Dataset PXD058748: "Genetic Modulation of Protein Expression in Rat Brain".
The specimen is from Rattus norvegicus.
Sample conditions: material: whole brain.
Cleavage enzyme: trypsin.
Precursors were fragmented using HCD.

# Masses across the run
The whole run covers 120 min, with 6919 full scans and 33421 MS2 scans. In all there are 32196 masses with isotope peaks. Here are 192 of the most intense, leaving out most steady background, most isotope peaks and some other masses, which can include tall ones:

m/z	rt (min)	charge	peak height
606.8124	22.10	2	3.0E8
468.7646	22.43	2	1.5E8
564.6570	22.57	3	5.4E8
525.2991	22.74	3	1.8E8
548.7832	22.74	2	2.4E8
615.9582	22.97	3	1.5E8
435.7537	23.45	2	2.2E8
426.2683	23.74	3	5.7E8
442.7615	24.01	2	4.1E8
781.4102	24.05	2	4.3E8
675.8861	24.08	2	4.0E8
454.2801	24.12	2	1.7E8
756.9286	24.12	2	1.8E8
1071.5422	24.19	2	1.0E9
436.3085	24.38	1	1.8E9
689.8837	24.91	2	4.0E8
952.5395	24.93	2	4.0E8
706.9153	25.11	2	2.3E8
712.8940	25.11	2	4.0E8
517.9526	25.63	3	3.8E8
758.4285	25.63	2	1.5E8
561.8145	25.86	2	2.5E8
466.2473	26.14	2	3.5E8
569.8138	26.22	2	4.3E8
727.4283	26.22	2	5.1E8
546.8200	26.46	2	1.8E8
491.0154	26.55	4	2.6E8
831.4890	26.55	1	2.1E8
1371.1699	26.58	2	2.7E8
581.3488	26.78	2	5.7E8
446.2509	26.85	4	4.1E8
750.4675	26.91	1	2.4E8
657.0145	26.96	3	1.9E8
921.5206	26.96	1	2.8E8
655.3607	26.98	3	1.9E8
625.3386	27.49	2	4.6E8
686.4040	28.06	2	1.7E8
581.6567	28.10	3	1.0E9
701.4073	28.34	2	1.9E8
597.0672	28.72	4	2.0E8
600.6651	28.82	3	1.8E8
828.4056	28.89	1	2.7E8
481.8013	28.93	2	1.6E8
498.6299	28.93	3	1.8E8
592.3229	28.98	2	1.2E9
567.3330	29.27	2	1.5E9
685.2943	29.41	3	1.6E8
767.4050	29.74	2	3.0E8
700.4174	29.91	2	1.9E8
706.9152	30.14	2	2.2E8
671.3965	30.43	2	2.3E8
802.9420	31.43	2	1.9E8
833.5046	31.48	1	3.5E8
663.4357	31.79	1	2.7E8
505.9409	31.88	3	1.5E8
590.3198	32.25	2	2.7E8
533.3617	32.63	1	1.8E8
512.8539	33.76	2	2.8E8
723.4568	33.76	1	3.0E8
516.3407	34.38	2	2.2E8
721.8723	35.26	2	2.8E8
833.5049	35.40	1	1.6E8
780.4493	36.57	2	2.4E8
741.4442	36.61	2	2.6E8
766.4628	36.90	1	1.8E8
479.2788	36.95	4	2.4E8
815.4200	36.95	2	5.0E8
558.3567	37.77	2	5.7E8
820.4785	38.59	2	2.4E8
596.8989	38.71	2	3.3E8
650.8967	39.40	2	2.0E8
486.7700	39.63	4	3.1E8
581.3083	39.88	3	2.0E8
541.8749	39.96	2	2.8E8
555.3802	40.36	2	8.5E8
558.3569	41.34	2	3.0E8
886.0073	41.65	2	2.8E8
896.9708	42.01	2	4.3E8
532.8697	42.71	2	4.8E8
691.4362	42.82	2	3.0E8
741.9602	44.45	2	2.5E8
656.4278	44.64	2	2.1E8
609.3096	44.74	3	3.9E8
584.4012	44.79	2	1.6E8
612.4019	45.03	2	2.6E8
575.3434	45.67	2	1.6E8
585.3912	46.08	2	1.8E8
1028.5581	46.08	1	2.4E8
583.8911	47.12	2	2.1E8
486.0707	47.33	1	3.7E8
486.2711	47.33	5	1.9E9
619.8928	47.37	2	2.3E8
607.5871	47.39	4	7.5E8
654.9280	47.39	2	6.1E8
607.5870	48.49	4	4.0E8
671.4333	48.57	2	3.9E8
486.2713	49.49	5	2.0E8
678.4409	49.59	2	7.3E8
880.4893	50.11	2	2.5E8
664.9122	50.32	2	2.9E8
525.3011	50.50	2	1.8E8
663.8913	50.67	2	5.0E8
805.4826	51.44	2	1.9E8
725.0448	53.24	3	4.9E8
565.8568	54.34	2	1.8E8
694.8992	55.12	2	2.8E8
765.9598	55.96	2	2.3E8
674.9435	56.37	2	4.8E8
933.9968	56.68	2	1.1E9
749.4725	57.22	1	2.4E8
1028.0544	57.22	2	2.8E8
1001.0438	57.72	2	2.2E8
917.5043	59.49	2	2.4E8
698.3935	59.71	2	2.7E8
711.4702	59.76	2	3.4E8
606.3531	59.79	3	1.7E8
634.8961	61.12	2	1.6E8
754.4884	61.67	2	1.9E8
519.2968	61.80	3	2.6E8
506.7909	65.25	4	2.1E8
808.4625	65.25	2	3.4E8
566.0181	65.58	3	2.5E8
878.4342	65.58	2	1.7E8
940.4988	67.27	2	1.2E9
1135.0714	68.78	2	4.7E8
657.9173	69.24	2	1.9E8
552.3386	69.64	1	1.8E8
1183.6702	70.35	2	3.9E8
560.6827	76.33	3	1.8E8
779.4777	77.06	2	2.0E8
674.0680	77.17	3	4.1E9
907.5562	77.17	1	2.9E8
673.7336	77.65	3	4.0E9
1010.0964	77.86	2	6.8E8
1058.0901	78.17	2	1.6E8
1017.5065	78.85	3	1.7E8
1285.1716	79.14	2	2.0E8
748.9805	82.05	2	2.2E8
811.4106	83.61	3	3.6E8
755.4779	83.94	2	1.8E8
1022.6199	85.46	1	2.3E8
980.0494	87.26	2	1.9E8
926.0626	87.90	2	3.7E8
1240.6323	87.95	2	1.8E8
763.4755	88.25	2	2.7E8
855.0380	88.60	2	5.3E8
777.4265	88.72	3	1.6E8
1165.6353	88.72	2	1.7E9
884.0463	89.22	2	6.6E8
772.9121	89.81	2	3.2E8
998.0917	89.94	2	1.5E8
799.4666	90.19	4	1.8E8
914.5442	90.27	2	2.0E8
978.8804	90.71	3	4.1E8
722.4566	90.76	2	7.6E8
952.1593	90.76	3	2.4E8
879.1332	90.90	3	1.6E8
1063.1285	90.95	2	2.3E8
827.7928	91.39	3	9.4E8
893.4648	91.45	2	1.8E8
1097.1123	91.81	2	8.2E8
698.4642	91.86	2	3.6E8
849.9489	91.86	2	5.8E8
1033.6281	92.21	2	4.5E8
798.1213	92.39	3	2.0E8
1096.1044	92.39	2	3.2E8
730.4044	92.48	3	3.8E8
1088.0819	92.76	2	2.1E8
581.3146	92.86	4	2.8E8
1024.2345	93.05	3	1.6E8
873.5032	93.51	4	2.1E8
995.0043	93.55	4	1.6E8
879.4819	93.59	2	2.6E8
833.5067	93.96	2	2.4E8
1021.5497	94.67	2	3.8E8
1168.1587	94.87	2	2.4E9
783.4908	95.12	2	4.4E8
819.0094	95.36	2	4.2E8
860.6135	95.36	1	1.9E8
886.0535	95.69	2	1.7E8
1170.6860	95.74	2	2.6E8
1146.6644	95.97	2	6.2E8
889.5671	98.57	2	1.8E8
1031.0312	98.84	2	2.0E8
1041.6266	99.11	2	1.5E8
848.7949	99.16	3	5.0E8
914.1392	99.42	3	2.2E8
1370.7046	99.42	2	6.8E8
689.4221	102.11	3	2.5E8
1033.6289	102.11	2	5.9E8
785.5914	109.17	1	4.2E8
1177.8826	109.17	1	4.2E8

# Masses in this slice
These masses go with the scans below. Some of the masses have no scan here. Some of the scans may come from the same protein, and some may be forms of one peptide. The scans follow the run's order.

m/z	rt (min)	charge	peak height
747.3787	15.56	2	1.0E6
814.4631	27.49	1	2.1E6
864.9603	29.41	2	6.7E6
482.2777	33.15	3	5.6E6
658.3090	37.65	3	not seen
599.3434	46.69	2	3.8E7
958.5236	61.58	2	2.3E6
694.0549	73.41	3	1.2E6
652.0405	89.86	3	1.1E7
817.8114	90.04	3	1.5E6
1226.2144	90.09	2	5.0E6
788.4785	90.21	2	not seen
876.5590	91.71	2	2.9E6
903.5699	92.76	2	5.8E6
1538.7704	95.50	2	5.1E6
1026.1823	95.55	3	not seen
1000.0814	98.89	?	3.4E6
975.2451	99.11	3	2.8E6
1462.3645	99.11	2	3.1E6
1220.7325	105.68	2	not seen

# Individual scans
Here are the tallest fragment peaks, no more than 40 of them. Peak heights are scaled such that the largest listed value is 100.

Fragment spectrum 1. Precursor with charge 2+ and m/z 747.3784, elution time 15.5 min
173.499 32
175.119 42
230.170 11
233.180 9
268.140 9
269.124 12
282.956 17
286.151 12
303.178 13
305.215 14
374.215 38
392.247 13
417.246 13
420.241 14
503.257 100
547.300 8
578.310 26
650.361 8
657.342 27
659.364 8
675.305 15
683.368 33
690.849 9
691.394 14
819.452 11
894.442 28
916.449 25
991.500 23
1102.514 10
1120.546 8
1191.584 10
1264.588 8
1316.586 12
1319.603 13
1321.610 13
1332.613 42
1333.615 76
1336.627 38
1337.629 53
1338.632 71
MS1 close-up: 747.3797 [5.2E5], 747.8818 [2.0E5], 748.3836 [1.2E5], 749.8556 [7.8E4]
Assigned peaks: [(175.12, "y1"), (303.18, "y2"), (374.22, "y3"), (503.26, "y4"), (675.31, "y6"), (916.45, "y8"), (1102.51, "y10"), (392.25, "b1"), (578.31, "b3"), (691.39, "b4"), (819.45, "b5"), (991.50, "b7"), (1120.55, "b8"), (1191.58, "b9"), (286.15, "y2-NH3"), (305.22, "intact tag")]
Candidates, best first:
* (+304.21)-SGELQGDEAQR, very high
From: Solute carrier organic anion transporter family member 3A1 (Slco3a1, Q99N02)

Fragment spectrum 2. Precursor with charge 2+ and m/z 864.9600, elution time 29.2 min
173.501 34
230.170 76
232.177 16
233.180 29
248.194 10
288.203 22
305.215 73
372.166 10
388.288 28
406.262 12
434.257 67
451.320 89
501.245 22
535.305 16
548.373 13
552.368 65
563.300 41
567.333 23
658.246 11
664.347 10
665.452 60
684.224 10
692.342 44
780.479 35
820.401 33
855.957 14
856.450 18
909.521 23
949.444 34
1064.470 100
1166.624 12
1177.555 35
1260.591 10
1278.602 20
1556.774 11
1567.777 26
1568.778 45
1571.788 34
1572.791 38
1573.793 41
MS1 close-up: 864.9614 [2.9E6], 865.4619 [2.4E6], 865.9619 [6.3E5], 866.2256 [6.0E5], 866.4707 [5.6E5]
Assigned peaks: [(451.32, "y1"), (552.37, "y2"), (665.45, "y3"), (780.48, "y4"), (909.52, "y5"), (1166.62, "y7"), (434.26, "b1"), (563.30, "b2"), (692.34, "b3"), (820.40, "b4"), (949.44, "b5"), (1064.47, "b6"), (1177.56, "b7"), (1278.60, "b8"), (1260.59, "b8-H2O"), (406.26, "a1"), (535.31, "a2"), (664.35, "a3"), (855.96, "precursor-H2O(2+)"), (856.45, "precursor-NH3(2+)"), (305.22, "intact tag")]
Candidates, best first:
* (+304.21)-EEEQEDLTK(+304.21), very high
From: SWI/SNF related, matrix associated, actin dependent regulator of chromatin, subfamily c, member 2 (Smarcc2, D4A510)

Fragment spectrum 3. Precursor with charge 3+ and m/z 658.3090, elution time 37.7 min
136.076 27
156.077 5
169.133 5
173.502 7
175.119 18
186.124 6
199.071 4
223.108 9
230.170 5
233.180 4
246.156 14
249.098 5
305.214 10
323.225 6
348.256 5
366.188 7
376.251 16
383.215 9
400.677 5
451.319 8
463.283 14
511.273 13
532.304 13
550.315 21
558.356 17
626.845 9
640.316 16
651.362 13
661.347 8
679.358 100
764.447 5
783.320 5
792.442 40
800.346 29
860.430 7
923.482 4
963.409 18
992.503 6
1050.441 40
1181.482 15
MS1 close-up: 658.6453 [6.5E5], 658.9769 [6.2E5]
Assigned peaks: [(175.12, "y1"), (246.16, "y2"), (383.22, "y3"), (511.27, "y4"), (640.32, "y5"), (800.35, "y6"), (400.68, "y6(2+)"), (963.41, "y7"), (1050.44, "y8"), (1181.48, "y9"), (376.25, "b1"), (463.28, "b2"), (550.32, "b3"), (679.36, "b4"), (792.44, "b5"), (923.48, "b6"), (366.19, "y3-NH3"), (783.32, "y6-NH3"), (532.30, "b3-H2O"), (661.35, "b4-H2O"), (992.50, "b7-H2O"), (348.26, "a1"), (651.36, "a4"), (764.45, "a5"), (136.08, "Imm-Y"), (305.21, "intact tag")]
Candidates, best first:
* (+304.21)-ASSELMSYC(+57.02)EQHAR, very high
From: Guanine nucleotide-binding protein G(I)/G(S)/G(O) subunit gamma-7 (Gng7, P43425)

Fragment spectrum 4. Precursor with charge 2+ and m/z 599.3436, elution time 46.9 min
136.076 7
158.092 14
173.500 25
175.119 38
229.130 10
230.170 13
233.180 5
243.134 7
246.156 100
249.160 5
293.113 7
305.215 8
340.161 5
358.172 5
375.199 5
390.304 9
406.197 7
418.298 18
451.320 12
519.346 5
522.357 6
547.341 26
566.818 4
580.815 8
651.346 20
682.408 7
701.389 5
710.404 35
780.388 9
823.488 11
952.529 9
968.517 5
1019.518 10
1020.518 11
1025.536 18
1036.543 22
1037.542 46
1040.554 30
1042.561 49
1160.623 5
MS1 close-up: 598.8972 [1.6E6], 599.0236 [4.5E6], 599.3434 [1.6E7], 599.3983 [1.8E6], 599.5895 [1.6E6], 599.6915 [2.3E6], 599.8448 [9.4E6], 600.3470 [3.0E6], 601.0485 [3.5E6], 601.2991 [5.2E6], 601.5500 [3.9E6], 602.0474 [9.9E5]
Assigned peaks: [(175.12, "y1"), (246.16, "y2"), (375.20, "y3"), (651.35, "y5"), (780.39, "y6"), (418.30, "b1"), (547.34, "b2"), (710.40, "b3"), (823.49, "b4"), (952.53, "b5"), (158.09, "y1-NH3"), (229.13, "y2-NH3"), (358.17, "y3-NH3"), (390.30, "a1"), (519.35, "a2"), (682.41, "a3"), (243.13, "int IE"), (293.11, "int EY"), (406.20, "int EYI"), (136.08, "Imm-Y"), (305.22, "intact tag")]
Candidates, best first:
* (+304.21)-IEYIEAR, very high
From: Protein BRICK1 (Brk1, A6IBT1)

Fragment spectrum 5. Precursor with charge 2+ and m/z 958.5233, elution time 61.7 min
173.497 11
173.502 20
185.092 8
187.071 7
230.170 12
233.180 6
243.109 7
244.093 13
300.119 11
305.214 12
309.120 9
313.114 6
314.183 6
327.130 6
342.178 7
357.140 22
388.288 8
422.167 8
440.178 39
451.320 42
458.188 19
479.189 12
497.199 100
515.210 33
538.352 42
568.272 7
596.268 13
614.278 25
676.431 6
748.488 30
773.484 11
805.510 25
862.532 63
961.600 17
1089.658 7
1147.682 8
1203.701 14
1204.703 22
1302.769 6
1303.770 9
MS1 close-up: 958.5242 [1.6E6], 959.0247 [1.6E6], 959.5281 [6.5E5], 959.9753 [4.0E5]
Assigned peaks: [(451.32, "y1"), (538.35, "y2"), (748.49, "y4"), (805.51, "y5"), (862.53, "y6"), (961.60, "y7"), (1089.66, "y9"), (1203.70, "y11"), (1302.77, "y12"), (185.09, "b2"), (300.12, "b3"), (357.14, "b4"), (458.19, "b5"), (515.21, "b6"), (614.28, "b7"), (440.18, "b5-H2O"), (497.20, "b6-H2O"), (596.27, "b7-H2O"), (187.07, "int AD"), (243.11, "int GGGA"), (244.09, "int ADG"), (305.21, "intact tag"), (1303.77, "y12+i")]
Candidates, best first:
* (+42.01)-AADGTGVVGGGAVGGPLSK(+304.21), very high
From: Choline/ethanolamine kinase (Chkb, O54783)

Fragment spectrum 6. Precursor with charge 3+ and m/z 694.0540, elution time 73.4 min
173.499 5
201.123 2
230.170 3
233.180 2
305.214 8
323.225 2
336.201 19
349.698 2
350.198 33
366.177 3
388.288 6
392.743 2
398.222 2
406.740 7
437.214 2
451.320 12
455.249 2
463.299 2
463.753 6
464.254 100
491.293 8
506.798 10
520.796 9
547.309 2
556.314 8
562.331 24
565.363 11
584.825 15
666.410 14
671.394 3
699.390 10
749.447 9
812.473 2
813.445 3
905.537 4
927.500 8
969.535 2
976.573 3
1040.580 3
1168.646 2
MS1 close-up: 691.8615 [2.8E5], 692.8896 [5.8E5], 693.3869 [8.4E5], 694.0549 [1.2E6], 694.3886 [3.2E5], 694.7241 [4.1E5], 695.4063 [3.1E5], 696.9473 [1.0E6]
Assigned peaks: [(451.32, "y1"), (565.36, "y2"), (666.41, "y3"), (813.45, "y4"), (969.54, "y6"), (491.29, "b1"), (562.33, "b2"), (699.39, "b3"), (350.20, "b3(2+)"), (812.47, "b4"), (406.74, "b4(2+)"), (927.50, "b5"), (464.25, "b5(2+)"), (1040.58, "b6"), (520.80, "b6(2+)"), (556.31, "b7(2+)"), (1168.65, "b8"), (584.83, "b8(2+)"), (749.45, "y4-CH4SO"), (398.22, "y4-H2O(2+)"), (905.54, "y6-CH4SO"), (976.57, "y7-CH4SO"), (455.25, "b5-H2O(2+)"), (547.31, "b7-H2O(2+)"), (463.30, "a1"), (671.39, "a3"), (366.18, "int HLD"), (437.21, "int AHLD"), (305.21, "intact tag")]
Candidates, best first:
* (+304.21)-WAHLDIAGVM(+15.99)TNK(+304.21), very high
From: Cytosol aminopeptidase (Lap3, Q68FS4)

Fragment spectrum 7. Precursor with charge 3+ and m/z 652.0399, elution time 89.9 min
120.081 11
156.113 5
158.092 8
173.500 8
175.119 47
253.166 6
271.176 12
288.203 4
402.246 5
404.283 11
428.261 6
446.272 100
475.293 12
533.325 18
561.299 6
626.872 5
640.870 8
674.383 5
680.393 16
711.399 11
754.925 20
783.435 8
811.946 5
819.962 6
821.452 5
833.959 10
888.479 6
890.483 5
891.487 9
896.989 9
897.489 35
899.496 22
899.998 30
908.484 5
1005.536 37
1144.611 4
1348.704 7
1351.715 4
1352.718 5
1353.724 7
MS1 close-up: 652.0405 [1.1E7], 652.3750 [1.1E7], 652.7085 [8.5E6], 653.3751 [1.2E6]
Assigned peaks: [(175.12, "y1"), (288.20, "y2"), (446.27, "y4"), (561.30, "y5"), (674.38, "y6"), (821.45, "y7"), (908.48, "y8"), (1005.54, "y9"), (711.40, "y12(2+)"), (404.28, "b1"), (533.33, "b2"), (680.39, "b3"), (475.29, "b5(2+)"), (640.87, "b8(2+)"), (754.93, "b10(2+)"), (783.44, "b11(2+)"), (833.96, "b12(2+)"), (158.09, "y1-NH3"), (271.18, "y2-NH3"), (428.26, "y4-H2O"), (1144.61, "y10-NH3"), (120.08, "Imm-F")]
Candidates, best first:
* (+304.21)-VEFLRPSFIDGTIR, very high
From: Nectin-1 (Nectin1, A6J3U6)

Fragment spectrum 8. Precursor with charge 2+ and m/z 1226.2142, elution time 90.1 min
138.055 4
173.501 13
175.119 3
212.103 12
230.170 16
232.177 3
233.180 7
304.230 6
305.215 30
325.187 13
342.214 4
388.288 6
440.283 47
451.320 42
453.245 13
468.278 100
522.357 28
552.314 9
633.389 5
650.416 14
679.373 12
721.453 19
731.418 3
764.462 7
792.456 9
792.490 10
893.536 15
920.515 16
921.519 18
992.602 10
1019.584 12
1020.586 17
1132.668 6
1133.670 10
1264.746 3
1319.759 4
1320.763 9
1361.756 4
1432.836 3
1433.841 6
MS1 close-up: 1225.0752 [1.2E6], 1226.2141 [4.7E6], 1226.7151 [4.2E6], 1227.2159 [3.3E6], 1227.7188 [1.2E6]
Assigned peaks: [(451.32, "y1"), (522.36, "y2"), (650.42, "y3"), (721.45, "y4"), (792.49, "y5"), (893.54, "y6"), (992.60, "y7"), (1319.76, "y11"), (1432.84, "y12"), (468.28, "b1"), (679.37, "b3"), (792.46, "b4"), (920.52, "b5"), (1019.58, "b6"), (1132.67, "b7"), (633.39, "y3-NH3"), (440.28, "a1"), (764.46, "a4"), (212.10, "int PN"), (325.19, "int PNL"), (453.25, "int PNLQ"), (552.31, "int PNLQV"), (305.22, "intact tag"), (921.52, "b5+i"), (1433.84, "y12+i")]
Candidates, best first:
* (+304.21)-YPNLQVIGGNVVTAAQAK(+304.21), very high
From: Inosine-5'-monophosphate dehydrogenase 2 (Impdh2, E9PU28)

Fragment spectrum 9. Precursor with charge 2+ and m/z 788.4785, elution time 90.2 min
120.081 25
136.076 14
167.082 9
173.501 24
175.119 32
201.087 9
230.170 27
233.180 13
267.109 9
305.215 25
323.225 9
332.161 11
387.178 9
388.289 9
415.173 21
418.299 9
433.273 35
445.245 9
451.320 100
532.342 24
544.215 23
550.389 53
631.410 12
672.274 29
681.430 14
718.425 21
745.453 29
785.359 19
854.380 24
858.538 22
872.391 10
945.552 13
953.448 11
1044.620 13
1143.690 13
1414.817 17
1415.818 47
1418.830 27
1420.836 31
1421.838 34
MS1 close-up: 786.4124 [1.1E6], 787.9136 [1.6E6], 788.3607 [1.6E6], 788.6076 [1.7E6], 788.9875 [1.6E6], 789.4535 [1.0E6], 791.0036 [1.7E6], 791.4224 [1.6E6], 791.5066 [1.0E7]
Assigned peaks: [(175.12, "y1"), (718.43, "y6"), (945.55, "y8"), (1044.62, "y9"), (1143.69, "y10"), (433.27, "b1"), (532.34, "b2"), (631.41, "b3"), (745.45, "b4"), (858.54, "b5"), (332.16, "int PSF"), (445.25, "int IPSF"), (120.08, "Imm-F"), (305.22, "intact tag")]
Candidates, best first:
* (+304.21)-QVVNIPSFIVR, very high
From: Small ribosomal subunit protein uS4 (Rps9, P29314)

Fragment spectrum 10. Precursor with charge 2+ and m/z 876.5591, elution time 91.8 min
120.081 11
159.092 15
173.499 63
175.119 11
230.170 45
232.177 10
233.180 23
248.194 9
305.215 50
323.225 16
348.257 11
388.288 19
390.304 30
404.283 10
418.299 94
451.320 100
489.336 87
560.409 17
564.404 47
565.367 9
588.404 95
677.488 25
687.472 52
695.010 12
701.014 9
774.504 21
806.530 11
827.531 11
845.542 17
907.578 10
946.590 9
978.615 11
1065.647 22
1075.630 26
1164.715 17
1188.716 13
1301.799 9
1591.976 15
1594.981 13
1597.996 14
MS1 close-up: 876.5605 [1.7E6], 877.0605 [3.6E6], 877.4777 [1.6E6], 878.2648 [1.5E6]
Assigned peaks: [(451.32, "y1"), (564.40, "y2"), (677.49, "y3"), (806.53, "y4"), (907.58, "y5"), (978.62, "y6"), (1065.65, "y7"), (1164.72, "y8"), (418.30, "b1"), (489.34, "b2"), (588.40, "b3"), (687.47, "b4"), (774.50, "b5"), (845.54, "b6"), (946.59, "b7"), (1075.63, "b8"), (1188.72, "b9"), (1301.80, "b10"), (827.53, "b6-H2O"), (390.30, "a1"), (560.41, "a3"), (305.22, "intact tag")]
Candidates, best first:
* (+304.21)-LAVVSATEILK(+304.21), very high
From: DnaJ heat shock protein family (Hsp40) member C13 (Dnajc13, A0A8I6AFJ7)

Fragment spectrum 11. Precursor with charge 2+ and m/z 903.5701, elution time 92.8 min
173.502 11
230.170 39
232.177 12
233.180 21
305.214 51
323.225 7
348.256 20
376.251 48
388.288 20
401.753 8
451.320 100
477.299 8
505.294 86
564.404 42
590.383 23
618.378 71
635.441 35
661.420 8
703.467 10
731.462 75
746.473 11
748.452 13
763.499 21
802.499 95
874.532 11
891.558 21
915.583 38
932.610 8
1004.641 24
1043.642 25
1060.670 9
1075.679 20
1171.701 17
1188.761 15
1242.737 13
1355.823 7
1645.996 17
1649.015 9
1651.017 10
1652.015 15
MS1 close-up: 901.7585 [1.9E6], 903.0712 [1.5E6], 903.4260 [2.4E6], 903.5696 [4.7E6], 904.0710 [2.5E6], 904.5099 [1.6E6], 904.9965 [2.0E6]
Assigned peaks: [(451.32, "y1"), (564.40, "y2"), (635.44, "y3"), (763.50, "y4"), (891.56, "y5"), (1004.64, "y6"), (1075.68, "y7"), (1188.76, "y8"), (376.25, "b1"), (505.29, "b2"), (618.38, "b3"), (731.46, "b4"), (802.50, "b5"), (915.58, "b6"), (1043.64, "b7"), (1171.70, "b8"), (1242.74, "b9"), (1355.82, "b10"), (746.47, "y4-NH3"), (874.53, "y5-NH3"), (348.26, "a1"), (477.30, "a2"), (590.38, "a3"), (703.47, "a4"), (305.21, "intact tag")]
Candidates, best first:
* (+304.21)-AEILALQQALK(+304.21), very high
From: Citron rho-interacting kinase (Cit, E9PSL7)

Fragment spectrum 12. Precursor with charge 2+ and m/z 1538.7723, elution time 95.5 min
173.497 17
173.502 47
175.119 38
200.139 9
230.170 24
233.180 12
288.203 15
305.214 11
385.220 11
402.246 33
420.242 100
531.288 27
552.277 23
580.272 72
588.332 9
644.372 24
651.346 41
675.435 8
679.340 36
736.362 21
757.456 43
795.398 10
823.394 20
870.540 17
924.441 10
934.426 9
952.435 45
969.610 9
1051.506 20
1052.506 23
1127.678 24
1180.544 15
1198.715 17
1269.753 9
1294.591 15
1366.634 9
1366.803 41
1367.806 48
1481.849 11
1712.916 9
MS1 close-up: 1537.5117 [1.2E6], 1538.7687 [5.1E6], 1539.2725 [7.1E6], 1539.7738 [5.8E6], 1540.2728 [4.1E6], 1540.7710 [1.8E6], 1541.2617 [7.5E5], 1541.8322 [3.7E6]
Assigned peaks: [(175.12, "y1"), (288.20, "y2"), (402.25, "y3"), (531.29, "y4"), (644.37, "y5"), (757.46, "y6"), (870.54, "y7"), (969.61, "y8"), (1127.68, "y10"), (1198.72, "y11"), (1269.75, "y12"), (1366.80, "y13"), (420.24, "b1"), (580.27, "b2"), (679.34, "b3"), (736.36, "b4"), (823.39, "b5"), (952.44, "b6"), (1051.51, "b7"), (1180.54, "b8"), (1294.59, "b9"), (385.22, "y3-NH3"), (934.43, "b6-H2O"), (552.28, "a2"), (651.35, "a3"), (795.40, "a5"), (924.44, "a6"), (305.21, "intact tag"), (1052.51, "b7+i"), (1367.81, "y13+i")]
Candidates, best first:
* (+304.21)-DC(+57.02)VGSEVENAC(+57.02)ANPAAGTVILLENLR, very high
From: Phosphoglycerate kinase 1 (Pgk1, P16617)

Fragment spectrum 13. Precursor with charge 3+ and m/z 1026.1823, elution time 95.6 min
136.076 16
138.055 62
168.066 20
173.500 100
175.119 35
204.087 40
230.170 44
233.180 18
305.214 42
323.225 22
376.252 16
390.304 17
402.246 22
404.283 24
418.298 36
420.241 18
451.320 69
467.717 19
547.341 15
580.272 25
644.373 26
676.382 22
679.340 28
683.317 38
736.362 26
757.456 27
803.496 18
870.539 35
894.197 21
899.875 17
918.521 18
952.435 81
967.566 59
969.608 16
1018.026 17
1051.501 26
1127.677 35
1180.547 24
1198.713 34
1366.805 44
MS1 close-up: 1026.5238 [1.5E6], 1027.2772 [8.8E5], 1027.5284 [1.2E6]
Same neutral mass as scan 12, in a different charge state and at about the same time. Shared peaks include scan 12's y3, y5, y6, y7, y8, y10, y11 and y13.
Assigned peaks: [(175.12, "y1"), (402.25, "y3"), (644.37, "y5"), (757.46, "y6"), (870.54, "y7"), (969.61, "y8"), (1127.68, "y10"), (1198.71, "y11"), (1366.81, "y13"), (420.24, "b1"), (580.27, "b2"), (679.34, "b3"), (736.36, "b4"), (952.44, "b6"), (1051.50, "b7"), (1180.55, "b8"), (305.21, "intact tag")]
Candidates, best first:
* (+304.21)-DC(+57.02)VGSEVENAC(+57.02)ANPAAGTVILLENLR, very high
From: Phosphoglycerate kinase 1 (Pgk1, P16617)

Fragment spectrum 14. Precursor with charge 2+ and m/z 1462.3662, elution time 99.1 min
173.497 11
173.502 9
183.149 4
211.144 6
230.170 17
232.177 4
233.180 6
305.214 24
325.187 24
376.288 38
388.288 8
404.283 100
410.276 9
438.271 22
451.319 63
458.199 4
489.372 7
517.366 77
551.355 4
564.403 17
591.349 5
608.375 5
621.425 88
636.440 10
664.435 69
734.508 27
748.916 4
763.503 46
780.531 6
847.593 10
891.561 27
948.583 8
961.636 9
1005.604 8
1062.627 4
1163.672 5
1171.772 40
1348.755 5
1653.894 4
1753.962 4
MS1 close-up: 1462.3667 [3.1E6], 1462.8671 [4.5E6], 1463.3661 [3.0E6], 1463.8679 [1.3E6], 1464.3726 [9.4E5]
Assigned peaks: [(451.32, "y1"), (564.40, "y2"), (621.43, "y3"), (734.51, "y4"), (847.59, "y5"), (961.64, "y6"), (1171.77, "y8"), (404.28, "b1"), (517.37, "b2"), (664.44, "b3"), (763.50, "b4"), (891.56, "b5"), (948.58, "b6"), (1005.60, "b7"), (1062.63, "b8"), (1163.67, "b9"), (1348.76, "b11"), (1653.89, "b14"), (376.29, "a1"), (489.37, "a2"), (636.44, "a3"), (183.15, "int PL-CO"), (211.14, "int PL"), (325.19, "int PLN"), (438.27, "int PLNL"), (551.36, "int PLNLI"), (608.38, "int PLNLIG"), (305.21, "intact tag")]
Candidates, best first:
* (+304.21)-VIFVQGGGTGQFSAVPLNLIGLK(+304.21), very high
From: Phosphoserine aminotransferase (Psat1, A0A0G2KAC0)

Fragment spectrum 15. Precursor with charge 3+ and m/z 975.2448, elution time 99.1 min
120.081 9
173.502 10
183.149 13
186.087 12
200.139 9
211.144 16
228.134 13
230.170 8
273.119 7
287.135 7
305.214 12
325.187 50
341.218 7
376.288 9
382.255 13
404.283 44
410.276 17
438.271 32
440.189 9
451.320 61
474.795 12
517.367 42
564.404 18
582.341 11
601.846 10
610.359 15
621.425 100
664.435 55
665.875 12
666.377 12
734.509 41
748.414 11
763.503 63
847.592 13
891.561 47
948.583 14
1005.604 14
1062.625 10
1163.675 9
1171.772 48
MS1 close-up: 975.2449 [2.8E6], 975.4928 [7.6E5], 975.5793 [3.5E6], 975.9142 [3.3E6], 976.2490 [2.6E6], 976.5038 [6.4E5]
The same neutral mass as scan 14, in a different charge state and at about the same time. Recurring here: scan 14's b8, b9, y1, y2, y3, y4, y5 and y8.
Assigned peaks: [(451.32, "y1"), (564.40, "y2"), (621.43, "y3"), (734.51, "y4"), (847.59, "y5"), (1171.77, "y8"), (404.28, "b1"), (517.37, "b2"), (664.44, "b3"), (763.50, "b4"), (891.56, "b5"), (948.58, "b6"), (1005.60, "b7"), (1062.63, "b8"), (1163.68, "b9"), (376.29, "a1"), (183.15, "int PL-CO"), (186.09, "int QG"), (200.14, "int VQ-CO"), (211.14, "int PL"), (228.13, "int VQ"), (273.12, "int GGGT"), (287.14, "int TGQ"), (325.19, "int PLN"), (341.22, "int LNL"), (438.27, "int PLNL"), (120.08, "Imm-F"), (305.21, "intact tag")]
Candidates, best first:
* (+304.21)-VIFVQGGGTGQFSAVPLNLIGLK(+304.21), very high
From: Phosphoserine aminotransferase (Psat1, A0A0G2KAC0)

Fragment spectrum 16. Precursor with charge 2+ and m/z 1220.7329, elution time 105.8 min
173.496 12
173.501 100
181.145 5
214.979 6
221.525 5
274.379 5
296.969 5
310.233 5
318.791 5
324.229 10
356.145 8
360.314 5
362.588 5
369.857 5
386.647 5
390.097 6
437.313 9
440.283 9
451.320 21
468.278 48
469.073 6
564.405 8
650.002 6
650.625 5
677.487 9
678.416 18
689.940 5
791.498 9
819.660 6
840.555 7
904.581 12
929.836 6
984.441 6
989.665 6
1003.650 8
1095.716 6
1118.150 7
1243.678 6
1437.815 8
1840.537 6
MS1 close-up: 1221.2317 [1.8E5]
Assigned peaks: [(451.32, "y1"), (564.41, "y2"), (677.49, "y3"), (840.56, "y4"), (1437.82, "y9"), (468.28, "b1"), (678.42, "b3"), (791.50, "b4"), (904.58, "b5"), (1003.65, "b6"), (440.28, "a1"), (324.23, "int PLI"), (356.15, "int PEE"), (437.31, "int PLII")]
Candidates, best first:
* (+304.21)-YPLIIVPEEIEYLLK(+304.21), very high
From: Switching B-cell complex subunit SWAP70 (Swap70, D3ZRE7)

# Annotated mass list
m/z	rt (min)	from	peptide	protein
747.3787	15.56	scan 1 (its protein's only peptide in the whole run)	(+304.21)-SGELQGDEAQR	Slco3a1 (rests on one peptide)
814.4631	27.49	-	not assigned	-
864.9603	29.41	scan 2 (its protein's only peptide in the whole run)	(+304.21)-EEEQEDLTK(+304.21)	Smarcc2 (rests on one peptide)
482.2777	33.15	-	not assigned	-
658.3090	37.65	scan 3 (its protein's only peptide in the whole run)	(+304.21)-ASSELMSYC(+57.02)EQHAR	Gng7 (rests on one peptide)
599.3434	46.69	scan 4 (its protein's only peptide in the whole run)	(+304.21)-IEYIEAR	Brk1 (rests on one peptide)
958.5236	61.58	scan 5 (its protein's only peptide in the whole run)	(+42.01)-AADGTGVVGGGAVGGPLSK(+304.21)	Chkb (rests on one peptide)
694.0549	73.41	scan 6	(+304.21)-WAHLDIAGVM(+15.99)TNK(+304.21)	Lap3
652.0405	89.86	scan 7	(+304.21)-VEFLRPSFIDGTIR	Nectin1
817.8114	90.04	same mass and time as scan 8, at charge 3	(+304.21)-YPNLQVIGGNVVTAAQAK(+304.21)	Impdh2
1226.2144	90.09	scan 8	(+304.21)-YPNLQVIGGNVVTAAQAK(+304.21)	Impdh2
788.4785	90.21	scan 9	(+304.21)-QVVNIPSFIVR	Rps9
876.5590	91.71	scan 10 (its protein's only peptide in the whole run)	(+304.21)-LAVVSATEILK(+304.21)	Dnajc13 (rests on one peptide)
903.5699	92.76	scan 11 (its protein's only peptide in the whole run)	(+304.21)-AEILALQQALK(+304.21)	Cit (rests on one peptide)
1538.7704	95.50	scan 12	(+304.21)-DC(+57.02)VGSEVENAC(+57.02)ANPAAGTVILLENLR	Pgk1
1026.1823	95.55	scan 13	(+304.21)-DC(+57.02)VGSEVENAC(+57.02)ANPAAGTVILLENLR	Pgk1
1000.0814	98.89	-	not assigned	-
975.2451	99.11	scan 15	(+304.21)-VIFVQGGGTGQFSAVPLNLIGLK(+304.21)	Psat1
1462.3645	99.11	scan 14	(+304.21)-VIFVQGGGTGQFSAVPLNLIGLK(+304.21)	Psat1
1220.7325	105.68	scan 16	(+304.21)-YPLIIVPEEIEYLLK(+304.21)	Swap70